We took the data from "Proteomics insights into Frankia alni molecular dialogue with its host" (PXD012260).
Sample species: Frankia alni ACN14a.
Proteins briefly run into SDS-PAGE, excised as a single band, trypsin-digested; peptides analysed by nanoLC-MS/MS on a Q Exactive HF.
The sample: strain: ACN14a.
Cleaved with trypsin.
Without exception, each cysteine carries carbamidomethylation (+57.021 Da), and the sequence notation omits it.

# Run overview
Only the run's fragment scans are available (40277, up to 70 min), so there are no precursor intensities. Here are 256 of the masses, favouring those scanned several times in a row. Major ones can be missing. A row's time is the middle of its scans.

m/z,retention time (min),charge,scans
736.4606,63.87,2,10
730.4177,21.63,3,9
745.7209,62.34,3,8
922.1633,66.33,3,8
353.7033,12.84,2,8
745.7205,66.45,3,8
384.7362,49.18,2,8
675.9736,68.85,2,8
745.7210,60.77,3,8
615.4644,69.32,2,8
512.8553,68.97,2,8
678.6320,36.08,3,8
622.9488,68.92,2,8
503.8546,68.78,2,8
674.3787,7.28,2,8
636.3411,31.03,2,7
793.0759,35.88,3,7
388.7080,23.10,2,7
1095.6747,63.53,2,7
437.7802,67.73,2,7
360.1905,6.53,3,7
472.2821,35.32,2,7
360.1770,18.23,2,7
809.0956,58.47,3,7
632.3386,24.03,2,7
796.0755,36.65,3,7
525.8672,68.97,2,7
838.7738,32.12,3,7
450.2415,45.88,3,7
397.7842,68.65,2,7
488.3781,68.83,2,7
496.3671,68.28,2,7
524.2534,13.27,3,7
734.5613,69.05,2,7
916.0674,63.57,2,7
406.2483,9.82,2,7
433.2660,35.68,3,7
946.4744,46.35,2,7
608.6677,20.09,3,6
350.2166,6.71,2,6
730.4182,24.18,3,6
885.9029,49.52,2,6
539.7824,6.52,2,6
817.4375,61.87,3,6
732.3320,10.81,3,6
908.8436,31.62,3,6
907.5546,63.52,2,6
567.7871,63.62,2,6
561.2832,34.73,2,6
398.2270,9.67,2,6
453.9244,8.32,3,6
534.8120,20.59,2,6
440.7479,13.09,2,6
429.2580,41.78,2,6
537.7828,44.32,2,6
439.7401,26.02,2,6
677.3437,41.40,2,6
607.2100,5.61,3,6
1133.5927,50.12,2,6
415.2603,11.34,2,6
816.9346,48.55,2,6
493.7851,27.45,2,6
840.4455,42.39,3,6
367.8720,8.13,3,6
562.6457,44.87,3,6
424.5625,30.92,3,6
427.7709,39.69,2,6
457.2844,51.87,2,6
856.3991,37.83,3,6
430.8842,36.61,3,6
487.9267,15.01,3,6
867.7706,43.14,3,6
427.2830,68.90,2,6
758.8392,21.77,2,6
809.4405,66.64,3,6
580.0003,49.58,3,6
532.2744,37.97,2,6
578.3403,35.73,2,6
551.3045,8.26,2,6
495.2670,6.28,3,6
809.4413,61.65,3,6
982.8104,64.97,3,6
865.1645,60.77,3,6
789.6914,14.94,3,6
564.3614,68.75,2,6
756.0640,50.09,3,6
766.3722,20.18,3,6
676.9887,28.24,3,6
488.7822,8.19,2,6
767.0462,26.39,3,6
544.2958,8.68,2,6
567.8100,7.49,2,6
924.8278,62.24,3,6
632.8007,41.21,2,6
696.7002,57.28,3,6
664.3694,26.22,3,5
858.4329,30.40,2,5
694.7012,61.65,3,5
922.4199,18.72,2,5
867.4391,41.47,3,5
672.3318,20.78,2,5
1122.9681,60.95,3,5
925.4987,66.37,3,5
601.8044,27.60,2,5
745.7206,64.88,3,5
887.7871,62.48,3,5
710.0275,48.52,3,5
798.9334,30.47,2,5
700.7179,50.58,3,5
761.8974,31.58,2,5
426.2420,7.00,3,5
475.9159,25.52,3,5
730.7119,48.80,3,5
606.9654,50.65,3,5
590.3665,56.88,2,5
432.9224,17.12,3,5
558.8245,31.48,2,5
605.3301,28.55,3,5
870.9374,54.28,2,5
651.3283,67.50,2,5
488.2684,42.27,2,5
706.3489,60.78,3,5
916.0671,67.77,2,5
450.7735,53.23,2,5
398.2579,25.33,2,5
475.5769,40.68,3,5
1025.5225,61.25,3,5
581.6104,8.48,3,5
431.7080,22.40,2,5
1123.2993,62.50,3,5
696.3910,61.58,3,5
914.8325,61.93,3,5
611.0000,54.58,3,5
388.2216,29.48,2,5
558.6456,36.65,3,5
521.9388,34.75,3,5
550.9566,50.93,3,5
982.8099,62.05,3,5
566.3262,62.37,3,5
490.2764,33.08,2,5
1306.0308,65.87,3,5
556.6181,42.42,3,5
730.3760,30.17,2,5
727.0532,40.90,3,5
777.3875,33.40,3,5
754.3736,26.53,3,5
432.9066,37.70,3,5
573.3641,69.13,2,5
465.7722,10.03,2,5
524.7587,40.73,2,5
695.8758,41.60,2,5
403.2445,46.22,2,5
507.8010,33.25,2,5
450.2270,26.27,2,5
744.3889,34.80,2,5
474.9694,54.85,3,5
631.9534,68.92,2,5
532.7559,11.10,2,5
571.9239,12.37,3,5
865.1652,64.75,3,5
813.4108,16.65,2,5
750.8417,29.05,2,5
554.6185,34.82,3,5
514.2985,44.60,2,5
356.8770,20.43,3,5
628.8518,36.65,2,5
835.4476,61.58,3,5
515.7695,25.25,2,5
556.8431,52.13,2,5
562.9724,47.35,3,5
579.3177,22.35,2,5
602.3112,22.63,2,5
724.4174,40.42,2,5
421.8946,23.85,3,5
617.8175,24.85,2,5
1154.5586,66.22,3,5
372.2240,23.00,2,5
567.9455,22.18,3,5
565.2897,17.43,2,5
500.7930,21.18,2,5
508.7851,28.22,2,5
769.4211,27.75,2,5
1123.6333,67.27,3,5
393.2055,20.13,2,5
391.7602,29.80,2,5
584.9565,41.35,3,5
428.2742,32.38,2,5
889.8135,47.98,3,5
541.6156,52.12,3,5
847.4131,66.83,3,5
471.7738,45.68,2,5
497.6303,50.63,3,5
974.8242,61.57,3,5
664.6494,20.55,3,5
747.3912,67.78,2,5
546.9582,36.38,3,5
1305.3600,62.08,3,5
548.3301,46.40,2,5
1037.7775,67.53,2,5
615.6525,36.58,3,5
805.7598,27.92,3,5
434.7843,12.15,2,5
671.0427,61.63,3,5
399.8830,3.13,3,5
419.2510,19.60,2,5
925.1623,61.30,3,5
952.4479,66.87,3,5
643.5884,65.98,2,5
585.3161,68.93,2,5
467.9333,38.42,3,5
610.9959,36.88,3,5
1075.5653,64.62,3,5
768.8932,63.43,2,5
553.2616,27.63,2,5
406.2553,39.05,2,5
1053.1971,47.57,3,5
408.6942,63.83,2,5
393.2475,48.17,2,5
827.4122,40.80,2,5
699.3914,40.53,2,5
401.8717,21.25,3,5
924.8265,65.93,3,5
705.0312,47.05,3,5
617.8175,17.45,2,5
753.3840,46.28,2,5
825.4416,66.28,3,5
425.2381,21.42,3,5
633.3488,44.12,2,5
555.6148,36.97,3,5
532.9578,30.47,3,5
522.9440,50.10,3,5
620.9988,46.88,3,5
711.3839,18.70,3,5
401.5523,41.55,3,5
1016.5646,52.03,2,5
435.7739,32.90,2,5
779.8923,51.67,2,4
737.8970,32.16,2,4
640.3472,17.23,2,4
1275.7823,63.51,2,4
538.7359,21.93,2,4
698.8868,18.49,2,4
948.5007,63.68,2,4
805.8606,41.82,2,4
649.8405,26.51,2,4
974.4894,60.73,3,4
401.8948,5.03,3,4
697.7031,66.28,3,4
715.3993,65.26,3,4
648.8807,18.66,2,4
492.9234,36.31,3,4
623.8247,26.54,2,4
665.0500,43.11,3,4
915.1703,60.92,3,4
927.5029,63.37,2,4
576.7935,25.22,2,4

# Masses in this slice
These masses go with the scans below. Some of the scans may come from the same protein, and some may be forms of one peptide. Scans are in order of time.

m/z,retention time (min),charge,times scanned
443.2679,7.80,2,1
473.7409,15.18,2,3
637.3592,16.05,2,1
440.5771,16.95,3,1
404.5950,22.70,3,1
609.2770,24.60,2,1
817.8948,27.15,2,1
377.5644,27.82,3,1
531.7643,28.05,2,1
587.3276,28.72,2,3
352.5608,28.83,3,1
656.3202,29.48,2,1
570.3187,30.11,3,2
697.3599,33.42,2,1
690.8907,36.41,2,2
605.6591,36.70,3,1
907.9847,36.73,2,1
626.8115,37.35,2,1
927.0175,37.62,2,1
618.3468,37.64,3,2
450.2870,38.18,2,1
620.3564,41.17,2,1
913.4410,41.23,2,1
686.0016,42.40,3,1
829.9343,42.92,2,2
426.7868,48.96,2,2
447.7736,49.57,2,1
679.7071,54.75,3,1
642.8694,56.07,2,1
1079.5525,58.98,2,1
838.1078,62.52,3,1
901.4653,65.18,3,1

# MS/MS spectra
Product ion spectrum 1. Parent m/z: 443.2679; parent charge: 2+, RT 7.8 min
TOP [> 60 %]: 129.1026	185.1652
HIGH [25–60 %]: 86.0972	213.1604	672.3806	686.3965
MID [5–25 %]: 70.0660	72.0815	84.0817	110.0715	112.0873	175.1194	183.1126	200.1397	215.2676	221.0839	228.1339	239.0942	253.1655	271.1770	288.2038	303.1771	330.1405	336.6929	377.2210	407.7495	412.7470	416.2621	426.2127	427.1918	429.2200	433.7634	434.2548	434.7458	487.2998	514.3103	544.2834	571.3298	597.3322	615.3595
Match: AKAQALAGR
How sure: 99%
Source protein: Transmembrane oxidoreductase (FRAAL0575, Q0RT53)
Ions assigned: 175.1194 -> y1; 303.1771 -> y3; 416.2621 -> y4; 487.2998 -> y5; 615.3595 -> y6; 686.3965 -> y7; 407.7495 -> y8 2+; 200.1397 -> b2; 271.1770 -> b3; 183.1126 -> b2-NH3; 253.1655 -> b3-H2O; 84.0817 -> immonium K-NH3; 86.0972 -> immonium L/I; 112.0873 -> immonium R-NH3

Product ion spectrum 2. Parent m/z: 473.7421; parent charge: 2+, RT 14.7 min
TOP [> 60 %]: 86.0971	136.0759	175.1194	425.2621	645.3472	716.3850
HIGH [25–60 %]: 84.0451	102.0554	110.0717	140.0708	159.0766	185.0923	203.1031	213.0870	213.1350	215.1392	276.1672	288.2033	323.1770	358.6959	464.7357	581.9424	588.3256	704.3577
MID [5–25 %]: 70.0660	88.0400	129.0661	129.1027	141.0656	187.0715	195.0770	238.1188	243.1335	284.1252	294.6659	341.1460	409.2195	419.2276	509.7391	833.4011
Match: ETAGYHIR
How sure: 99%
Source protein: HTH cro/C1-type domain-containing protein (FRAAL5620, Q0RE59)
Ions assigned: 175.1194 -> y1; 288.2033 -> y2; 425.2621 -> y3; 588.3256 -> y4; 294.6659 -> y4 2+; 645.3472 -> y5; 323.1770 -> y5 2+; 716.3850 -> y6; 358.6959 -> y6 2+; 409.2195 -> y7 2+; 213.0870 -> b2-H2O; 284.1252 -> b3-H2O; 341.1460 -> b4-H2O; 102.0554 -> a1; 203.1031 -> a2; 464.7357 -> precursor-H2O 2+; 129.0661 -> internal AG; 84.0451 -> immonium E-H2O; 86.0971 -> immonium L/I; 110.0717 -> immonium H; 136.0759 -> immonium Y

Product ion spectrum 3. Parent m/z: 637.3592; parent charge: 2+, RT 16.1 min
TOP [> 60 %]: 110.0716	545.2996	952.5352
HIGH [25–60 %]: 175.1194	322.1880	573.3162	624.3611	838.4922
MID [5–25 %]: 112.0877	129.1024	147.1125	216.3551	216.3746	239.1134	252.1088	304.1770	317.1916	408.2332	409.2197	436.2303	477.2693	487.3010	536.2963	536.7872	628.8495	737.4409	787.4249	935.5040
Match: ALHNTLHAVAAR
How sure: 99%
Source protein: DNA helicase (FRAAL5977, Q0RD71)
Ions assigned: 175.1194 -> y1; 317.1916 -> y3; 487.3010 -> y5; 624.3611 -> y6; 737.4409 -> y7; 838.4922 -> y8; 952.5352 -> y9; 545.2996 -> y10 2+; 322.1880 -> b3; 436.2303 -> b4; 787.4249 -> b7; 935.5040 -> y9-NH3; 536.2963 -> y10-H2O 2+; 536.7872 -> y10-NH3 2+; 304.1770 -> b3-H2O; 408.2332 -> a4; 628.8495 -> precursor-NH3 2+; 252.1088 -> internal HN; 110.0716 -> immonium H; 112.0877 -> immonium R-NH3

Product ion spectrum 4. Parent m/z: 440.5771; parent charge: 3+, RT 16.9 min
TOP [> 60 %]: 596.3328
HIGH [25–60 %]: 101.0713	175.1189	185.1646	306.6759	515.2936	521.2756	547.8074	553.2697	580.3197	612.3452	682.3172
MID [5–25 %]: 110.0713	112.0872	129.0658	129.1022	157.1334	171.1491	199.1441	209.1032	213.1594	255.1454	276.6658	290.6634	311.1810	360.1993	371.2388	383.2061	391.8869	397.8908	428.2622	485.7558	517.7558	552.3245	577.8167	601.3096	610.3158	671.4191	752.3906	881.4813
Match: GAPGRPTAPSGPVR
How sure: 99%
Source protein: DNA helicase (FRAAL5977, Q0RD71)
Ions assigned: 175.1189 -> y1; 371.2388 -> y3; 428.2622 -> y4; 515.2936 -> y5; 612.3452 -> y6; 306.6759 -> y6 2+; 881.4813 -> y9; 547.8074 -> y11 2+; 596.3328 -> y12 2+; 397.8908 -> y12 3+; 129.0658 -> b2; 101.0713 -> a2; 311.1810 -> internal PGR; 580.3197 -> internal PGRPTA; 112.0872 -> immonium R-NH3

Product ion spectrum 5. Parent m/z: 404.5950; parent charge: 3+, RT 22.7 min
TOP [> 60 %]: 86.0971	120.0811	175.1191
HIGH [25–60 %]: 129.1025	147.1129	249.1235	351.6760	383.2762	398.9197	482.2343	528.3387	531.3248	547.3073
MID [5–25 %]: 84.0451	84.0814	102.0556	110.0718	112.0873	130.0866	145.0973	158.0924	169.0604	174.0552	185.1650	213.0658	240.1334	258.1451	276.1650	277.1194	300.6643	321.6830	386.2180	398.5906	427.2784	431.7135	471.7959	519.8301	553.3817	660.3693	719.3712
Match: RILLGSQLRR
How sure: 99%
Source protein: HTH cro/C1-type domain-containing protein (FRAAL5620, Q0RE59)
Ions assigned: 175.1191 -> y1; 471.7959 -> y8 2+; 528.3387 -> y9 2+; 383.2762 -> b3; 553.3817 -> b5; 158.0924 -> y1-NH3; 427.2784 -> y3-NH3; 519.8301 -> y9-NH3 2+; 398.5906 -> precursor-H2O 3+; 398.9197 -> precursor-NH3 3+; 240.1334 -> internal LGS-H2O; 258.1451 -> internal LGS; 84.0451 -> immonium Q-NH3; 86.0971 -> immonium L/I; 112.0873 -> immonium R-NH3

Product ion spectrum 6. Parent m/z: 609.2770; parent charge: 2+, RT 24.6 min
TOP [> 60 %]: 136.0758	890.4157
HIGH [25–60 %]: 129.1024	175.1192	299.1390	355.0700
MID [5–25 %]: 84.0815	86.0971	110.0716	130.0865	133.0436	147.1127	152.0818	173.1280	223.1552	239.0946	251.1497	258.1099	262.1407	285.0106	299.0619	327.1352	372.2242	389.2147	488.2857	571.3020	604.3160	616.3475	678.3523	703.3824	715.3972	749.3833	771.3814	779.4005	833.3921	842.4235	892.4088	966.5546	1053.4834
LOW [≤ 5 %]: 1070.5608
Match: YYGGCQVVDR as its M+1 isotope
How sure: 99%
Source protein: Serine hydroxymethyltransferase (glyA, Q0RDA3)
Ions assigned: 175.1192 -> y1; 389.2147 -> y3; 488.2857 -> y4; 616.3475 -> y5; 833.3921 -> y7; 890.4157 -> y8; 1053.4834 -> y9; 327.1352 -> b2; 299.1390 -> a2; 133.0436 -> immonium C(cam); 136.0758 -> immonium Y

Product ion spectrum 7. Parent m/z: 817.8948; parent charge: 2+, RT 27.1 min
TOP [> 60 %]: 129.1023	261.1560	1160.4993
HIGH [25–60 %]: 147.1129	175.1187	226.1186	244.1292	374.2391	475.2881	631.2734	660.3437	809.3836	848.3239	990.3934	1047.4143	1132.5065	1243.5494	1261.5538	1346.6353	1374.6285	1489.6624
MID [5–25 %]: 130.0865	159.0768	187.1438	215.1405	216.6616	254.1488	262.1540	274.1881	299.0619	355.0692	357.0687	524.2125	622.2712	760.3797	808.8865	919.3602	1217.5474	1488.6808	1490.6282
Match: DAETRCDAAGITLNK
How sure: 99%
Source protein: Serine hydroxymethyltransferase (glyA, Q0RDA3)
Ions assigned: 147.1129 -> y1; 261.1560 -> y2; 374.2391 -> y3; 475.2881 -> y4; 660.3437 -> y12 2+; 760.3797 -> y14 2+; 848.3239 -> b7; 919.3602 -> b8; 990.3934 -> b9; 1047.4143 -> b10; 524.2125 -> b10 2+; 1160.4993 -> b11; 1261.5538 -> b12; 631.2734 -> b12 2+; 1374.6285 -> b13; 1488.6808 -> b14; 129.1023 -> y1-H2O; 130.0865 -> y1-NH3; 244.1292 -> y2-NH3; 1243.5494 -> b12-H2O; 622.2712 -> b12-H2O 2+; 159.0768 -> a2; 1132.5065 -> a11; 1346.6353 -> a13; 808.8865 -> precursor-H2O 2+; 809.3836 -> precursor-NH3 2+; 187.1438 -> internal IT-CO; 215.1405 -> internal IT

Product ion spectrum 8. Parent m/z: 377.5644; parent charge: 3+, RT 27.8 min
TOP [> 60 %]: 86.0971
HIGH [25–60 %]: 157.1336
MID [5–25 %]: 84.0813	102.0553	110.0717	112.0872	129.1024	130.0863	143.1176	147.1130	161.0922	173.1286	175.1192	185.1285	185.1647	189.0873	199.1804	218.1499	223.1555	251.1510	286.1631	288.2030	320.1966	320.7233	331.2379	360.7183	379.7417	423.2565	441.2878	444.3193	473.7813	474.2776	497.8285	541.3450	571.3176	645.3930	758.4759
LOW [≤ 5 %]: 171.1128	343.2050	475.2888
Match: ALTSLGLKEAK
How sure: 99%
Source protein: Large ribosomal subunit protein bL12 (rplL, Q0RRT2)
Ions assigned: 147.1130 -> y1; 218.1499 -> y2; 475.2888 -> y4; 645.3930 -> y6; 758.4759 -> y7; 379.7417 -> y7 2+; 423.2565 -> y8 2+; 473.7813 -> y9 2+; 185.1285 -> b2; 129.1024 -> y1-H2O; 130.0863 -> y1-NH3; 157.1336 -> a2; 143.1176 -> internal LG-CO; 161.0922 -> internal TS-CO; 171.1128 -> internal LG; 189.0873 -> internal TS; 84.0813 -> immonium K-NH3; 86.0971 -> immonium L/I; 102.0553 -> immonium E

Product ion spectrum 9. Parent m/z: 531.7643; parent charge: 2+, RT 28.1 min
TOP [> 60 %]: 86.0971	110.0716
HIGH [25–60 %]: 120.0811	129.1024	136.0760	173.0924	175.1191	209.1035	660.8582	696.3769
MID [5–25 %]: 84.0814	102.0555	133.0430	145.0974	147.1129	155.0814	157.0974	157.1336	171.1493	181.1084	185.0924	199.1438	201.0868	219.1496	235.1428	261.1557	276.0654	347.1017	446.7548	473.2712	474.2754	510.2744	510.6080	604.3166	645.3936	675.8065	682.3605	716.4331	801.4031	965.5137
Compared with scan 7, this peptide measures about 572.26 Da lighter. The peaks in common include scan 7's y1 and y2. Moved by the same mass: that scan's b7 to 276.0654 (b2 here), b8 to 347.1017 (b3 here).
Match: CDAAGITLNK
How sure: 99%
Source protein: Serine hydroxymethyltransferase (glyA, Q0RDA3)
Ions assigned: 147.1129 -> y1; 261.1557 -> y2; 645.3936 -> y6; 716.4331 -> y7; 276.0654 -> b2; 347.1017 -> b3; 129.1024 -> y1-H2O; 133.0430 -> a1; 84.0814 -> immonium K-NH3; 86.0971 -> immonium L/I

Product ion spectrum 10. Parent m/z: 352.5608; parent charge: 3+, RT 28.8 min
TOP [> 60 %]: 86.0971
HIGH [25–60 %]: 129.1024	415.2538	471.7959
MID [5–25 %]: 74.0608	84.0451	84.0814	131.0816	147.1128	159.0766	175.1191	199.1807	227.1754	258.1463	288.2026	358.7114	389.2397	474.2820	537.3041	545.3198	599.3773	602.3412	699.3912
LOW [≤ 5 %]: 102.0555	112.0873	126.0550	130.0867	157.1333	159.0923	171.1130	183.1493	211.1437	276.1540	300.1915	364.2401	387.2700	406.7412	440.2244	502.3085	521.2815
Compared with scan 5, this peptide measures about 156.10 Da lighter. The peaks in common include that scan's y1 and y8 2+. Shifted by that mass: that scan's b3 to 227.1754 (b2 here).
Match: ILLGSQLRR
How sure: 95%
Source protein: HTH cro/C1-type domain-containing protein (FRAAL5620, Q0RE59)
Ions assigned: 175.1191 -> y1; 358.7114 -> y6 2+; 415.2538 -> y7 2+; 471.7959 -> y8 2+; 227.1754 -> b2; 699.3912 -> y6-NH3; 406.7412 -> y7-NH3 2+; 199.1807 -> a2; 171.1130 -> internal LG; 258.1463 -> internal LGS; 84.0451 -> immonium Q-NH3; 86.0971 -> immonium L/I; 112.0873 -> immonium R-NH3

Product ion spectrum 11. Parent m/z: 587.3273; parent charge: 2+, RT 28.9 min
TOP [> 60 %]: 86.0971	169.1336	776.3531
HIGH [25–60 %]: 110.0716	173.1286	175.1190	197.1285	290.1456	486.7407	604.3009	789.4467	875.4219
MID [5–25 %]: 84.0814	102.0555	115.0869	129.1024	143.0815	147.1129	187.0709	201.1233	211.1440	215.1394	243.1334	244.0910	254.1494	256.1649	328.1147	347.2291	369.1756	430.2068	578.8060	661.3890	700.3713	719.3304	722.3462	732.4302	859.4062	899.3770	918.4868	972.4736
Match: AALEGAGASVTVK
How sure: 99%
Source protein: Large ribosomal subunit protein bL12 (rplL, Q0RRT2)
Ions assigned: 147.1129 -> y1; 347.2291 -> y3; 661.3890 -> y7; 732.4302 -> y8; 789.4467 -> y9; 918.4868 -> y10; 143.0815 -> b2; 256.1649 -> b3; 129.1024 -> y1-H2O; 115.0869 -> a2; 84.0814 -> immonium K-NH3; 86.0971 -> immonium L/I; 102.0555 -> immonium E
Probably mixed in: SLPVGDGGEVSR (2+), giving 175.1190 -> y1; 201.1233 -> b2; 604.3009 -> y6; 719.3304 -> y7; 776.3531 -> y8; 875.4219 -> y9; 972.4736 -> y10

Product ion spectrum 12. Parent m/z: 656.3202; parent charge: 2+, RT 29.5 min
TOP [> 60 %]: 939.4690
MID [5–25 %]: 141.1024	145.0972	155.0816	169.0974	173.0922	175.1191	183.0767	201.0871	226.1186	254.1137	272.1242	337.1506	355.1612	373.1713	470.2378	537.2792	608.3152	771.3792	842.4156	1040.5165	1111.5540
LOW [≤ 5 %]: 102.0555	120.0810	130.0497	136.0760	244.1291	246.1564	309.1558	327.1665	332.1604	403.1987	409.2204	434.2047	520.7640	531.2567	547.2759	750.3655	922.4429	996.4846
Match: EAATPAYAQYAR
How sure: 99%
Source protein: Serine hydroxymethyltransferase (glyA, Q0RDA3)
Ions assigned: 175.1191 -> y1; 246.1564 -> y2; 409.2204 -> y3; 537.2792 -> y4; 608.3152 -> y5; 771.3792 -> y6; 842.4156 -> y7; 939.4690 -> y8; 470.2378 -> y8 2+; 1040.5165 -> y9; 520.7640 -> y9 2+; 1111.5540 -> y10; 201.0871 -> b2; 272.1242 -> b3; 373.1713 -> b4; 922.4429 -> y8-NH3; 547.2759 -> y10-H2O 2+; 183.0767 -> b2-H2O; 254.1137 -> b3-H2O; 355.1612 -> b4-H2O; 102.0555 -> a1; 173.0922 -> a2; 244.1291 -> a3; 141.1024 -> internal PA-CO; 169.0974 -> internal PA; 332.1604 -> internal PAY; 403.1987 -> internal PAYA; 434.2047 -> internal AYAQ; 531.2567 -> internal PAYAQ; 136.0760 -> immonium Y

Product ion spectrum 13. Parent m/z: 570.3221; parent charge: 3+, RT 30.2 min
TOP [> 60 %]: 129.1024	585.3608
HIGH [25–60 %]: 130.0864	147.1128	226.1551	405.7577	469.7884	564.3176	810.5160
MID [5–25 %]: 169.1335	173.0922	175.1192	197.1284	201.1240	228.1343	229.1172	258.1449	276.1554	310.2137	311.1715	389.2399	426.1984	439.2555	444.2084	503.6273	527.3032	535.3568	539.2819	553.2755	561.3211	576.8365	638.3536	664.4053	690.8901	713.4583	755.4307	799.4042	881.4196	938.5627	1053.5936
Match: EAKDLVDGAPKPVLEK
How sure: 99%
Source protein: Large ribosomal subunit protein bL12 (rplL, Q0RRT2)
Ions assigned: 147.1128 -> y1; 276.1554 -> y2; 389.2399 -> y3; 585.3608 -> y5; 713.4583 -> y6; 810.5160 -> y7; 405.7577 -> y7 2+; 938.5627 -> y9; 469.7884 -> y9 2+; 1053.5936 -> y10; 527.3032 -> y10 2+; 576.8365 -> y11 2+; 690.8901 -> y13 2+; 503.6273 -> y14 3+; 444.2084 -> b4; 129.1024 -> y1-H2O; 130.0864 -> y1-NH3; 258.1449 -> y2-H2O; 311.1715 -> b3-H2O; 426.1984 -> b4-H2O; 539.2819 -> b5-H2O; 638.3536 -> b6-H2O; 173.0922 -> a2; 564.3176 -> precursor-H2O 3+; 169.1335 -> internal PV-CO; 197.1284 -> internal PV; 201.1240 -> internal DL-CO; 226.1551 -> internal PK; 229.1172 -> internal DL; 310.2137 -> internal PVL; 439.2555 -> internal PVLE; 535.3568 -> internal PKPVL; 664.4053 -> internal PKPVLE

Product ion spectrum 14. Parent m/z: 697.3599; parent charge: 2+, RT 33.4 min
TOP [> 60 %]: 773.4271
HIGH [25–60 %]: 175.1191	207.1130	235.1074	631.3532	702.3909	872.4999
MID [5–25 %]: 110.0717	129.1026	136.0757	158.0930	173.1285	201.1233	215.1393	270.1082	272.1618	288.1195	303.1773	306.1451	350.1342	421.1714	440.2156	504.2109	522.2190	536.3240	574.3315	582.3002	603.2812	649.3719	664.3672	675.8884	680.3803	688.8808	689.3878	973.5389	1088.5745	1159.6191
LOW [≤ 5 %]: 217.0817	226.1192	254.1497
Match: AYADTVAAGGTLAGR
How sure: 99%
Source protein: DNA helicase (FRAAL5977, Q0RD71)
Ions assigned: 175.1191 -> y1; 303.1773 -> y3; 574.3315 -> y6; 631.3532 -> y7; 702.3909 -> y8; 773.4271 -> y9; 872.4999 -> y10; 973.5389 -> y11; 1088.5745 -> y12; 1159.6191 -> y13; 235.1074 -> b2; 306.1451 -> b3; 421.1714 -> b4; 522.2190 -> b5; 158.0930 -> y1-NH3; 504.2109 -> b5-H2O; 603.2812 -> b6-H2O; 207.1130 -> a2; 173.1285 -> internal TV-CO; 201.1233 -> internal TV; 215.1393 -> internal TL; 217.0817 -> internal DT; 254.1497 -> internal TVA-H2O; 270.1082 -> internal ADT-H2O; 272.1618 -> internal TVA; 288.1195 -> internal ADT; 350.1342 -> internal YAD; 136.0757 -> immonium Y

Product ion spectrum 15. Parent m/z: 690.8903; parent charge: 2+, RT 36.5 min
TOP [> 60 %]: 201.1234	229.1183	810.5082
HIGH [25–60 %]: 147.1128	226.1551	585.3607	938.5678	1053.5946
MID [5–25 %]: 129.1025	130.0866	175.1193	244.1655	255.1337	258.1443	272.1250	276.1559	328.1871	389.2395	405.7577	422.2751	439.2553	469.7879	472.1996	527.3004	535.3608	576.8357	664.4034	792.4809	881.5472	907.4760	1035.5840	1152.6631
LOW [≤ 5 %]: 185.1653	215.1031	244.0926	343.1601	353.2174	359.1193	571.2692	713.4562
Relative to scan 13, this peptide measures about 328.18 Da lighter. Shared peaks include that scan's y6, y7, y7 2+, y9, y9 2+, y10, y10 2+ and y11 2+.
Match: DLVDGAPKPVLEK
How sure: 99%
Source protein: Large ribosomal subunit protein bL12 (rplL, Q0RRT2)
Ions assigned: 147.1128 -> y1; 276.1559 -> y2; 389.2395 -> y3; 585.3607 -> y5; 713.4562 -> y6; 810.5082 -> y7; 405.7577 -> y7 2+; 881.5472 -> y8; 938.5678 -> y9; 469.7879 -> y9 2+; 1053.5946 -> y10; 527.3004 -> y10 2+; 1152.6631 -> y11; 576.8357 -> y11 2+; 229.1183 -> b2; 328.1871 -> b3; 571.2692 -> b6; 129.1025 -> y1-H2O; 130.0866 -> y1-NH3; 258.1443 -> y2-H2O; 1035.5840 -> y10-H2O; 201.1234 -> a2; 215.1031 -> internal VD; 226.1551 -> internal PK; 244.0926 -> internal DGA; 272.1250 -> internal VDG; 343.1601 -> internal VDGA; 422.2751 -> internal PKPV; 439.2553 -> internal PVLE; 535.3608 -> internal PKPVL; 664.4034 -> internal PKPVLE

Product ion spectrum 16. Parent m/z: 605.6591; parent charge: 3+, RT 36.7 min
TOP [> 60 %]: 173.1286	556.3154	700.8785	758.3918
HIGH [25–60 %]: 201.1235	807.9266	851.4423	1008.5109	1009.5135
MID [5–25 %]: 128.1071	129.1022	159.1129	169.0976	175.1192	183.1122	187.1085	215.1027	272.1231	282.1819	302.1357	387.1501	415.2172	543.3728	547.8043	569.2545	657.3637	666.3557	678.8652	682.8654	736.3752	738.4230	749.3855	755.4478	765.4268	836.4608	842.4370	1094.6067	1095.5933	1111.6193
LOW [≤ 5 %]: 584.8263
Match: LSVDSTTPASTPDVLRR
How sure: 99%
Source protein: HTH cro/C1-type domain-containing protein (FRAAL5620, Q0RE59)
Ions assigned: 175.1192 -> y1; 543.3728 -> y4; 755.4478 -> y6; 1111.6193 -> y10; 556.3154 -> y10 2+; 657.3637 -> y12 2+; 700.8785 -> y13 2+; 758.3918 -> y14 2+; 807.9266 -> y15 2+; 851.4423 -> y16 2+; 201.1235 -> b2; 415.2172 -> b4; 738.4230 -> y6-NH3; 547.8043 -> y10-NH3 2+; 749.3855 -> y14-H2O 2+; 842.4370 -> y16-H2O 2+; 183.1122 -> b2-H2O; 282.1819 -> b3-H2O; 173.1286 -> a2; 159.1129 -> internal SV-CO; 169.0976 -> internal PA; 187.1085 -> internal SV; 215.1027 -> internal VD; 302.1357 -> internal SVD; 569.2545 -> internal PASTPD
Probably mixed in: TVGDAVSYIQR (2+), giving 666.3557 -> y5; 765.4268 -> y6; 836.4608 -> y7; 1008.5109 -> y9

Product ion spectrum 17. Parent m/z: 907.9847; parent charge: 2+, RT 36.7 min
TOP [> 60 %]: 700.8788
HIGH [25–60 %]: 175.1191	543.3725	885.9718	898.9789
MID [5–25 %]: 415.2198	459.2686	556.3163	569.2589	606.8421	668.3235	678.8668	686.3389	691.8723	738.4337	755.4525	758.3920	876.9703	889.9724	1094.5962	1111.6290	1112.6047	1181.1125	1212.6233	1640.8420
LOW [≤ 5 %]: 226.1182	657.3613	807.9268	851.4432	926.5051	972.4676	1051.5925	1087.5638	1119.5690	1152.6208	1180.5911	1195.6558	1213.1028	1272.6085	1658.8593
The same neutral mass as scan 16, in a different charge state and at about the same time. Recurring here: scan 16's y6, y10, y10 2+, y12 2+, y13 2+, y14 2+, y15 2+ and y16 2+.
Match: LSVDSTTPASTPDVLRR
How sure: 99%
Source protein: HTH cro/C1-type domain-containing protein (FRAAL5620, Q0RE59)
Ions assigned: 175.1191 -> y1; 543.3725 -> y4; 755.4525 -> y6; 1111.6290 -> y10; 556.3163 -> y10 2+; 606.8421 -> y11 2+; 657.3613 -> y12 2+; 700.8788 -> y13 2+; 758.3920 -> y14 2+; 807.9268 -> y15 2+; 851.4432 -> y16 2+; 415.2198 -> b4; 1272.6085 -> b13; 1640.8420 -> b16; 738.4337 -> y6-NH3; 926.5051 -> y8-NH3; 1094.5962 -> y10-NH3; 691.8723 -> y13-H2O 2+; 686.3389 -> b7-H2O; 898.9789 -> precursor-H2O 2+; 569.2589 -> internal PASTPD

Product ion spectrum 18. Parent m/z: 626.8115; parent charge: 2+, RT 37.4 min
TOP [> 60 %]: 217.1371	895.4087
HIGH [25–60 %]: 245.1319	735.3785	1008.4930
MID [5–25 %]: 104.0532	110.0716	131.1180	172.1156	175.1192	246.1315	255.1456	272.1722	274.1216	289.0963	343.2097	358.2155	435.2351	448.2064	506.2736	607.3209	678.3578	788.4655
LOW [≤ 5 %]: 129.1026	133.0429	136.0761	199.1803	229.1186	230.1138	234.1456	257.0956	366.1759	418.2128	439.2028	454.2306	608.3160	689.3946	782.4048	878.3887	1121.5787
Match: MIICGATAYPR
How sure: 99%
Source protein: Serine hydroxymethyltransferase (glyA, Q0RDA3)
Ions assigned: 175.1192 -> y1; 272.1722 -> y2; 435.2351 -> y3; 506.2736 -> y4; 607.3209 -> y5; 678.3578 -> y6; 735.3785 -> y7; 895.4087 -> y8; 448.2064 -> y8 2+; 1008.4930 -> y9; 1121.5787 -> y10; 245.1319 -> b2; 358.2155 -> b3; 255.1456 -> y2-NH3; 418.2128 -> y3-NH3; 878.3887 -> y8-NH3; 439.2028 -> y8-H2O 2+; 217.1371 -> a2; 230.1138 -> internal GAT; 274.1216 -> internal IC; 289.0963 -> internal CGA; 104.0532 -> immonium M; 133.0429 -> immonium C(cam); 136.0761 -> immonium Y

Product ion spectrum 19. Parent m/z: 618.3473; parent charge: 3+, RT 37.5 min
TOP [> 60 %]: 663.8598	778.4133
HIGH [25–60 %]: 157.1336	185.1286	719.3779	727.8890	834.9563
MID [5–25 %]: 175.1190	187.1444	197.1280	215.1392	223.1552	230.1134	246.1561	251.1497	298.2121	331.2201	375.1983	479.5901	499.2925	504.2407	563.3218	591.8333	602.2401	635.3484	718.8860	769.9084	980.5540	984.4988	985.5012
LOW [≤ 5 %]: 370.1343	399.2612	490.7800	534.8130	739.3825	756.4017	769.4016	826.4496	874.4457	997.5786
Match: AIITQGSGGAPVEVIERR
How sure: 99%
Source protein: HTH cro/C1-type domain-containing protein (FRAAL5620, Q0RE59)
Ions assigned: 175.1190 -> y1; 331.2201 -> y2; 997.5786 -> y8; 499.2925 -> y8 2+; 534.8130 -> y9 2+; 563.3218 -> y10 2+; 591.8333 -> y11 2+; 635.3484 -> y12 2+; 663.8598 -> y13 2+; 727.8890 -> y14 2+; 778.4133 -> y15 2+; 834.9563 -> y16 2+; 185.1286 -> b2; 298.2121 -> b3; 399.2612 -> b4; 980.5540 -> y8-NH3; 490.7800 -> y8-NH3 2+; 718.8860 -> y14-H2O 2+; 719.3779 -> y14-NH3 2+; 769.4016 -> y15-H2O 2+; 826.4496 -> y16-NH3 2+; 157.1336 -> a2; 187.1444 -> internal IT-CO; 197.1280 -> internal PV; 215.1392 -> internal IT; 230.1134 -> internal TQ; 769.9084 -> y15-H2O 2+ isotope

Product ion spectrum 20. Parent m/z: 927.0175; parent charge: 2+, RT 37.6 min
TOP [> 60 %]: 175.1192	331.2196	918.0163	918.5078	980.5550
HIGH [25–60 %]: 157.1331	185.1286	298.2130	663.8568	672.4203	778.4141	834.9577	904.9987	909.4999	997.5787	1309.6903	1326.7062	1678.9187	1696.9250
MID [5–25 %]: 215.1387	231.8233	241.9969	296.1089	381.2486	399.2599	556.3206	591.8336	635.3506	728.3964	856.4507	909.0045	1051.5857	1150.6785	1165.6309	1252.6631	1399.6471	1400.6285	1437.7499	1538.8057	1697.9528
The same neutral mass as scan 19, in a different charge state and at about the same time. Shared peaks include that scan's y1, y2, y8, y11 2+, y12 2+, y13 2+, y15 2+ and y16 2+.
Match: AIITQGSGGAPVEVIERR
How sure: 99%
Source protein: HTH cro/C1-type domain-containing protein (FRAAL5620, Q0RE59)
Ions assigned: 175.1192 -> y1; 331.2196 -> y2; 672.4203 -> y5; 997.5787 -> y8; 591.8336 -> y11 2+; 635.3506 -> y12 2+; 1326.7062 -> y13; 663.8568 -> y13 2+; 778.4141 -> y15 2+; 834.9577 -> y16 2+; 185.1286 -> b2; 298.2130 -> b3; 399.2599 -> b4; 728.3964 -> b8; 856.4507 -> b10; 1678.9187 -> b17; 556.3206 -> y4-NH3; 980.5550 -> y8-NH3; 1051.5857 -> y9-NH3; 1165.6309 -> y11-NH3; 1252.6631 -> y12-NH3; 1309.6903 -> y13-NH3; 1437.7499 -> y14-NH3; 1538.8057 -> y15-NH3; 381.2486 -> b4-H2O; 157.1331 -> a2; 918.0163 -> precursor-H2O 2+; 918.5078 -> precursor-NH3 2+; 215.1387 -> internal IT

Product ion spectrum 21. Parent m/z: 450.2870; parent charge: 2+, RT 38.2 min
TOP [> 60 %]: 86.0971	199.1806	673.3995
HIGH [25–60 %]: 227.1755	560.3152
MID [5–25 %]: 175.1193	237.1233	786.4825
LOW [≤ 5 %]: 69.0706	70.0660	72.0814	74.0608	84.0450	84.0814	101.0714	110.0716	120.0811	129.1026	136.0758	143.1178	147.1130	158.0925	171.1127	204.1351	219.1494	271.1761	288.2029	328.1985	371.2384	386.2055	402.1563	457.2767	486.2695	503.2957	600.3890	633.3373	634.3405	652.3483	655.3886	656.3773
Match: ILLGSQLR
How sure: 99%
Source protein: HTH cro/C1-type domain-containing protein (FRAAL5620, Q0RE59)
Ions assigned: 175.1193 -> y1; 288.2029 -> y2; 503.2957 -> y4; 560.3152 -> y5; 673.3995 -> y6; 786.4825 -> y7; 227.1755 -> b2; 158.0925 -> y1-NH3; 271.1761 -> y2-NH3; 486.2695 -> y4-NH3; 655.3886 -> y6-H2O; 656.3773 -> y6-NH3; 328.1985 -> y6-H2O 2+; 199.1806 -> a2; 143.1178 -> internal LG-CO; 171.1127 -> internal LG; 386.2055 -> internal LGSQ; 84.0450 -> immonium Q-NH3; 86.0971 -> immonium L/I; 101.0714 -> immonium Q

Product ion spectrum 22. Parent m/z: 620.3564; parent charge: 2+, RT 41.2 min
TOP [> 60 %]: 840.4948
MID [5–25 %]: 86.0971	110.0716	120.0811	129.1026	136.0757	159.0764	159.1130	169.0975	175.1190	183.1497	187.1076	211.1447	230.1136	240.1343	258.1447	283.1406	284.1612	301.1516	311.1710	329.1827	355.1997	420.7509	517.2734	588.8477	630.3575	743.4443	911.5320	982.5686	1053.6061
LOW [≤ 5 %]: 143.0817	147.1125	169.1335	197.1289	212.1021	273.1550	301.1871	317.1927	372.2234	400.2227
Match: VSAAAPLIAEAAR
How sure: 99%
Source protein: DNA helicase (FRAAL5977, Q0RD71)
Ions assigned: 175.1190 -> y1; 317.1927 -> y3; 517.2734 -> y5; 630.3575 -> y6; 743.4443 -> y7; 372.2234 -> y7 2+; 840.4948 -> y8; 420.7509 -> y8 2+; 911.5320 -> y9; 982.5686 -> y10; 1053.6061 -> y11; 187.1076 -> b2; 258.1447 -> b3; 329.1827 -> b4; 400.2227 -> b5; 169.0975 -> b2-H2O; 240.1343 -> b3-H2O; 311.1710 -> b4-H2O; 159.1130 -> a2; 301.1871 -> a4; 143.0817 -> internal AA; 159.0764 -> internal SA; 183.1497 -> internal PL-CO; 211.1447 -> internal PL; 212.1021 -> internal SAA-H2O; 230.1136 -> internal SAA; 301.1516 -> internal SAAA; 86.0971 -> immonium L/I

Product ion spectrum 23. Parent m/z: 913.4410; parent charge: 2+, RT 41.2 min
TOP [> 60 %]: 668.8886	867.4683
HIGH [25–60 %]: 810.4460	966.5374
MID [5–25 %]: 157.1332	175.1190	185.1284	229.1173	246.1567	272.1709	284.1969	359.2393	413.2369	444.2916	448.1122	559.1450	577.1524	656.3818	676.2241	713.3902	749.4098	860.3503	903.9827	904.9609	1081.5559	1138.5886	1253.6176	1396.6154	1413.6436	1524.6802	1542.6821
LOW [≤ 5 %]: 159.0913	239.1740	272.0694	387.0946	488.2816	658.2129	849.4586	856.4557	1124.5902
Match: LAVECDGDVGPGPAEIAR
How sure: 99%
Source protein: DNA helicase (FRAAL5977, Q0RD71)
Ions assigned: 175.1190 -> y1; 246.1567 -> y2; 359.2393 -> y3; 488.2816 -> y4; 656.3818 -> y6; 713.3902 -> y7; 810.4460 -> y8; 867.4683 -> y9; 966.5374 -> y10; 1081.5559 -> y11; 1138.5886 -> y12; 1253.6176 -> y13; 1413.6436 -> y14; 1542.6821 -> y15; 185.1284 -> b2; 284.1969 -> b3; 413.2369 -> b4; 860.3503 -> b8; 849.4586 -> y9-H2O; 1396.6154 -> y14-NH3; 1524.6802 -> y15-H2O; 157.1332 -> a2; 229.1173 -> internal VE; 448.1122 -> internal CDGD

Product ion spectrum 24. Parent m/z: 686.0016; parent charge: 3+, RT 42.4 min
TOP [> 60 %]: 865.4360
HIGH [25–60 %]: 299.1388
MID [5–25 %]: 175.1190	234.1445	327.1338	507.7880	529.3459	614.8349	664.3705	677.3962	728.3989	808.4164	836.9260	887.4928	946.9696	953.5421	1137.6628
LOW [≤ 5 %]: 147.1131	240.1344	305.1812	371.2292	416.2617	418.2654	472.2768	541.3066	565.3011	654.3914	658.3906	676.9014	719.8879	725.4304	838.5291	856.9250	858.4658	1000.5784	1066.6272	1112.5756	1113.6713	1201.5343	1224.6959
Match: YYGGCQVVDRAEEIGIAR
How sure: 99%
Source protein: Serine hydroxymethyltransferase (glyA, Q0RDA3)
Ions assigned: 175.1190 -> y1; 416.2617 -> y4; 529.3459 -> y5; 658.3906 -> y6; 858.4658 -> y8; 507.7880 -> y9 2+; 565.3011 -> y10 2+; 614.8349 -> y11 2+; 664.3705 -> y12 2+; 728.3989 -> y13 2+; 808.4164 -> y14 2+; 836.9260 -> y15 2+; 865.4360 -> y16 2+; 946.9696 -> y17 2+; 327.1338 -> b2; 1112.5756 -> y10-NH3; 719.8879 -> y13-NH3 2+; 856.9250 -> y16-NH3 2+; 299.1388 -> a2
Probably mixed in: REVGVIAIDLASK (2+), giving 147.1131 -> y1; 234.1445 -> y2; 305.1812 -> y3; 418.2654 -> y4; 541.3066 -> b5; 654.3914 -> b6; 725.4304 -> b7; 953.5421 -> b9; 1066.6272 -> b10; 1137.6628 -> b11; 1224.6959 -> b12

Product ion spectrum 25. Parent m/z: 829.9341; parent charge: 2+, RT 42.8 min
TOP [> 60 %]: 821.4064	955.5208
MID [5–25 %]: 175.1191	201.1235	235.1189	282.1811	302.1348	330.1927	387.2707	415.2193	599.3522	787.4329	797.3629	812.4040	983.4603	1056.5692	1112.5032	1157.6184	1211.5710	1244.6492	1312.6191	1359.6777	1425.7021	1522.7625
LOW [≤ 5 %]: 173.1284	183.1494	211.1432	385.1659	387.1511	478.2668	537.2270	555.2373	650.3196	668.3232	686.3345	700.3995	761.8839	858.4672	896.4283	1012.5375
Against scan 17, the neutral mass is about 156.10 Da lighter. Shared peaks include that scan's b4 and y1. Moved by the same mass, divided by the ion's charge: scan 17's y4 to 387.2707 (y3 here), y6 to 599.3522 (y5 here), y10 to 955.5208 (y9 here), y10 2+ to 478.2668 (y9 2+ here).
Match: LSVDSTTPASTPDVLR
How sure: 99%
Source protein: HTH cro/C1-type domain-containing protein (FRAAL5620, Q0RE59)
Ions assigned: 175.1191 -> y1; 387.2707 -> y3; 599.3522 -> y5; 700.3995 -> y6; 787.4329 -> y7; 858.4672 -> y8; 955.5208 -> y9; 478.2668 -> y9 2+; 1056.5692 -> y10; 1157.6184 -> y11; 1244.6492 -> y12; 1359.6777 -> y13; 201.1235 -> b2; 415.2193 -> b4; 282.1811 -> b3-H2O; 686.3345 -> b7-H2O; 173.1284 -> a2; 302.1348 -> internal SVD
Probably mixed in: HPLTVESVGTGMFER (2+), giving 235.1189 -> b2; 797.3629 -> y7; 896.4283 -> y8; 983.4603 -> y9; 1112.5032 -> y10; 1211.5710 -> y11; 1312.6191 -> y12; 1425.7021 -> y13; 1522.7625 -> y14

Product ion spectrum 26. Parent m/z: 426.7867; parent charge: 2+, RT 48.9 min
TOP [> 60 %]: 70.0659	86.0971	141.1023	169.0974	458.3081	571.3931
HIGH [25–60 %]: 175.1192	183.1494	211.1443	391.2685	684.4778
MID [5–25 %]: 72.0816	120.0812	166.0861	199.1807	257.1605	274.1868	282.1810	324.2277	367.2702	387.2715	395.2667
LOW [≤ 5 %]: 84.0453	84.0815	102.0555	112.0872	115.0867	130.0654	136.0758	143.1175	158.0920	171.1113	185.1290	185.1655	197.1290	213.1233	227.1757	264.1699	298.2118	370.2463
Match: APLLALVR
How sure: 99%
Source protein: HTH cro/C1-type domain-containing protein (FRAAL5620, Q0RE59)
Ions assigned: 175.1192 -> y1; 274.1868 -> y2; 387.2715 -> y3; 458.3081 -> y4; 571.3931 -> y5; 684.4778 -> y6; 391.2685 -> y7 2+; 169.0974 -> b2; 282.1810 -> b3; 395.2667 -> b4; 158.0920 -> y1-NH3; 257.1605 -> y2-NH3; 370.2463 -> y3-NH3; 264.1699 -> b3-H2O; 141.1023 -> a2; 367.2702 -> a4; 183.1494 -> internal PL-CO; 185.1290 -> internal LA; 199.1807 -> internal LL-CO; 211.1443 -> internal PL; 227.1757 -> internal LL; 298.2118 -> internal LLA; 324.2277 -> internal PLL; 70.0659 -> immonium P; 72.0816 -> immonium V; 86.0971 -> immonium L/I; 112.0872 -> immonium R-NH3

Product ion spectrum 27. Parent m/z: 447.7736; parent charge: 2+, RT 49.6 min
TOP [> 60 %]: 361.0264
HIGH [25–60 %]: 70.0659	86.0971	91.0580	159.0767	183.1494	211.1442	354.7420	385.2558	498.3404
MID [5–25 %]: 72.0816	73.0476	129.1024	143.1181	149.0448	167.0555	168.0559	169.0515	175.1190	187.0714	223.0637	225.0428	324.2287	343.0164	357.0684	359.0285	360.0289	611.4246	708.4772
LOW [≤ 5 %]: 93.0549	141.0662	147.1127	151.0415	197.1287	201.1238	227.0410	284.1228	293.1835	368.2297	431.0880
Match: DAPLLPLR
How sure: 99%
Source protein: DNA helicase (FRAAL5977, Q0RD71)
Ions assigned: 175.1190 -> y1; 385.2558 -> y3; 498.3404 -> y4; 611.4246 -> y5; 708.4772 -> y6; 354.7420 -> y6 2+; 187.0714 -> b2; 284.1228 -> b3; 368.2297 -> y3-NH3; 159.0767 -> a2; 183.1494 -> internal PL-CO; 211.1442 -> internal PL; 324.2287 -> internal PLL; 70.0659 -> immonium P; 86.0971 -> immonium L/I

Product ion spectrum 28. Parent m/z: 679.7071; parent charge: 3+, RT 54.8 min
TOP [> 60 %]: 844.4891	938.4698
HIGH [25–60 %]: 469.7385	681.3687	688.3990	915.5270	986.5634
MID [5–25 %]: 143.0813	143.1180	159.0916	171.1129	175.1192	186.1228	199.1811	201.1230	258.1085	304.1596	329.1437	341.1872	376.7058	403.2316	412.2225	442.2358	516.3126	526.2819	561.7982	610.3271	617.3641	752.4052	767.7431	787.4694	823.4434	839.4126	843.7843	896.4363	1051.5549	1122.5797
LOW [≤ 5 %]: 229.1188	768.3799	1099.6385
Match: AVRDPAAAADIAAGVATLVER
How sure: 99%
Source protein: Serine hydroxymethyltransferase (glyA, Q0RDA3)
Ions assigned: 175.1192 -> y1; 304.1596 -> y2; 403.2316 -> y3; 516.3126 -> y4; 617.3641 -> y5; 688.3990 -> y6; 787.4694 -> y7; 844.4891 -> y8; 915.5270 -> y9; 986.5634 -> y10; 1099.6385 -> y11; 171.1129 -> b2; 442.2358 -> b4; 610.3271 -> b6; 681.3687 -> b7; 341.1872 -> b7 2+; 752.4052 -> b8; 376.7058 -> b8 2+; 823.4434 -> b9; 412.2225 -> b9 2+; 938.4698 -> b10; 469.7385 -> b10 2+; 1051.5549 -> b11; 526.2819 -> b11 2+; 1122.5797 -> b12; 561.7982 -> b12 2+; 143.1180 -> a2; 143.0813 -> internal AA; 201.1230 -> internal DI-CO; 229.1188 -> internal DI; 258.1085 -> internal AAD; 329.1437 -> internal AAAD

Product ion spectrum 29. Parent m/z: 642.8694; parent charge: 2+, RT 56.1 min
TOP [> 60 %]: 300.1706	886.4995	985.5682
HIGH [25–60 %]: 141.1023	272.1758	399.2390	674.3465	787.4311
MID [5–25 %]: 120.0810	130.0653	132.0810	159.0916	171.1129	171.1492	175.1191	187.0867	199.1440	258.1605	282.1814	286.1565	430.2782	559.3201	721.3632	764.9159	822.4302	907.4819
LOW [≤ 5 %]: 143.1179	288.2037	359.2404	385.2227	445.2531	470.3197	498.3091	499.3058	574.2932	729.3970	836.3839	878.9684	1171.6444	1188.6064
Match: LWVVIDEAALR
How sure: 99%
Source protein: HTH cro/C1-type domain-containing protein (FRAAL5620, Q0RE59)
Ions assigned: 175.1191 -> y1; 288.2037 -> y2; 359.2404 -> y3; 430.2782 -> y4; 559.3201 -> y5; 674.3465 -> y6; 787.4311 -> y7; 886.4995 -> y8; 985.5682 -> y9; 1171.6444 -> y10; 300.1706 -> b2; 399.2390 -> b3; 498.3091 -> b4; 272.1758 -> a2; 171.1492 -> internal VV-CO; 199.1440 -> internal VV; 258.1605 -> internal WV-CO; 286.1565 -> internal WV; 385.2227 -> internal WVV; 159.0916 -> immonium W
Probably mixed in: LGIDALRPIAADFEQAAR (3+), giving 171.1129 -> b2; 445.2531 -> y4; 574.2932 -> y5; 721.3632 -> y6; 1188.6064 -> y11

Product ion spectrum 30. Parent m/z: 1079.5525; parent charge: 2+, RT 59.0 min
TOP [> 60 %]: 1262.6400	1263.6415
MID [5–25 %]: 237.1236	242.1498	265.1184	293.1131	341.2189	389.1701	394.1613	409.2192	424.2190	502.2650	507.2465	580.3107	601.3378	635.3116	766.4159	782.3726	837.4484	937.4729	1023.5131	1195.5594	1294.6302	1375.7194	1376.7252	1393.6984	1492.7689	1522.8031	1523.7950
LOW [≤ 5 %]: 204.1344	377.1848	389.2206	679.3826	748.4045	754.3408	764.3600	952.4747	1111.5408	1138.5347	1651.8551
Match: TYELQFIPGLLQTEDYAR as its M+1 isotope
How sure: 90%
Source protein: HTH cro/C1-type domain-containing protein (FRAAL5620, Q0RE59)
Ions assigned: 409.2192 -> y3; 754.3408 -> y6; 1262.6400 -> y11; 1375.7194 -> y12; 1522.8031 -> y13; 265.1184 -> b2; 394.1613 -> b3; 507.2465 -> b4; 635.3116 -> b5; 782.3726 -> b6; 764.3600 -> b6-H2O; 237.1236 -> a2; 389.2206 -> internal LQF; 1263.6415 -> y11 isotope; 1376.7252 -> y12 isotope; 1523.7950 -> y13 isotope

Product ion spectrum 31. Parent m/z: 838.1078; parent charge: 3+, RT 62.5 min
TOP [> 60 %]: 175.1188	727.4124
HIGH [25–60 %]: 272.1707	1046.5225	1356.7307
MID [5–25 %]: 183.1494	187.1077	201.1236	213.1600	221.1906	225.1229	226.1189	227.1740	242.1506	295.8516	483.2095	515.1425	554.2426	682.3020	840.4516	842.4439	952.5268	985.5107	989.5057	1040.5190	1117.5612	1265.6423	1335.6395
Match: [-17.0265]-QLEEAAGLVIGLAFAGFDPSSAIPR
How sure: 90%
Source protein: Transmembrane oxidoreductase (FRAAL0575, Q0RT53)
Ions assigned: 175.1188 -> y1; 272.1707 -> y2; 727.4124 -> y7; 842.4439 -> y8; 989.5057 -> y9; 1046.5225 -> y10; 1117.5612 -> y11; 225.1229 -> b2; 483.2095 -> b4; 554.2426 -> b5; 682.3020 -> b7; 213.1600 -> internal LV; 242.1506 -> internal AGL

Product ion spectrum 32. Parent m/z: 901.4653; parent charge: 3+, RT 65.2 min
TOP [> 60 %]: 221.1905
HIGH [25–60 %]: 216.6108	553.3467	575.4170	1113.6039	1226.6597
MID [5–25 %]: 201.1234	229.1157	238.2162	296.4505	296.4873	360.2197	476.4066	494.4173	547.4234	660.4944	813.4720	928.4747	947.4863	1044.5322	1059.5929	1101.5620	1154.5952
Match: unknown

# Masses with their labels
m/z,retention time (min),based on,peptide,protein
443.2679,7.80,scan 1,AKAQALAGR,Transmembrane oxidoreductase (Q0RT53)
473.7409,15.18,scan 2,ETAGYHIR,HTH cro/C1-type domain-containing protein (Q0RE59)
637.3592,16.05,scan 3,ALHNTLHAVAAR,DNA helicase (Q0RD71)
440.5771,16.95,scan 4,GAPGRPTAPSGPVR,DNA helicase (Q0RD71)
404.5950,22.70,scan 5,RILLGSQLRR,HTH cro/C1-type domain-containing protein (Q0RE59)
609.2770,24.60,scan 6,YYGGCQVVDR as its M+1 isotope,glyA
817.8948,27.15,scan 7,DAETRCDAAGITLNK,glyA
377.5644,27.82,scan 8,ALTSLGLKEAK,rplL
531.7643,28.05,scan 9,CDAAGITLNK,glyA
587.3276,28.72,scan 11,AALEGAGASVTVK,rplL
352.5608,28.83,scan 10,ILLGSQLRR,HTH cro/C1-type domain-containing protein (Q0RE59)
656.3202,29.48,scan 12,EAATPAYAQYAR,glyA
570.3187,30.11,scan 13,EAKDLVDGAPKPVLEK,rplL
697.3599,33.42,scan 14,AYADTVAAGGTLAGR,DNA helicase (Q0RD71)
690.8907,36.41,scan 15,DLVDGAPKPVLEK,rplL
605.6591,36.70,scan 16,LSVDSTTPASTPDVLRR,HTH cro/C1-type domain-containing protein (Q0RE59)
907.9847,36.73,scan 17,LSVDSTTPASTPDVLRR,HTH cro/C1-type domain-containing protein (Q0RE59)
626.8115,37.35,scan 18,MIICGATAYPR,glyA
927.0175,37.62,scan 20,AIITQGSGGAPVEVIERR,HTH cro/C1-type domain-containing protein (Q0RE59)
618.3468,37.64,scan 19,AIITQGSGGAPVEVIERR,HTH cro/C1-type domain-containing protein (Q0RE59)
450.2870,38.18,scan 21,ILLGSQLR,HTH cro/C1-type domain-containing protein (Q0RE59)
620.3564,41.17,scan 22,VSAAAPLIAEAAR,DNA helicase (Q0RD71)
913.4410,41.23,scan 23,LAVECDGDVGPGPAEIAR,DNA helicase (Q0RD71)
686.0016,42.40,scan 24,YYGGCQVVDRAEEIGIAR,glyA
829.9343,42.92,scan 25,LSVDSTTPASTPDVLR,HTH cro/C1-type domain-containing protein (Q0RE59)
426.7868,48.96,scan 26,APLLALVR,HTH cro/C1-type domain-containing protein (Q0RE59)
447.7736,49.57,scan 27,DAPLLPLR,DNA helicase (Q0RD71)
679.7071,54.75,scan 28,AVRDPAAAADIAAGVATLVER,glyA
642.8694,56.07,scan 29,LWVVIDEAALR,HTH cro/C1-type domain-containing protein (Q0RE59)
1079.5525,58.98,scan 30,TYELQFIPGLLQTEDYAR as its M+1 isotope,HTH cro/C1-type domain-containing protein (Q0RE59)
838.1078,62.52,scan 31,[-17.0265]-QLEEAAGLVIGLAFAGFDPSSAIPR,Transmembrane oxidoreductase (Q0RT53)
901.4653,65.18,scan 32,unlabelled,-

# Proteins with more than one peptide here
- Scans 1 and 31: 2 peptides of Transmembrane oxidoreductase (FRAAL0575, Q0RT53). These scans cover residues 34-42 and 188-212 of its 225 residues.
- Scans 2, 5, 10, 16, 17, 19, 20, 21, 25, 26, 29 and 30: 10 peptides of HTH cro/C1-type domain-containing protein (FRAAL5620, Q0RE59). These scans cover residues 3-12, 22-29, 66-73, 107-142, 161-171 and 256-272 of its 277 residues.
- Scans 3, 4, 14, 22, 23 and 27: 6 peptides of DNA helicase (FRAAL5977, Q0RD71). These scans cover residues 169-180, 735-747, 1157-1171, 1319-1326, 1557-1574 and 1631-1644 of its 1691 residues.
- Scans 6, 7, 9, 12, 18, 24 and 28: 7 peptides of Serine hydroxymethyltransferase (glyA, Q0RDA3). These scans cover residues 69-86, 175-185, 281-292, 335-349 and 392-412 of its 418 residues.
- Scans 8, 11, 13 and 15: 4 peptides of Large ribosomal subunit protein bL12 (rplL, Q0RRT2). These scans cover residues 84-107 and 118-130 of its 130 residues.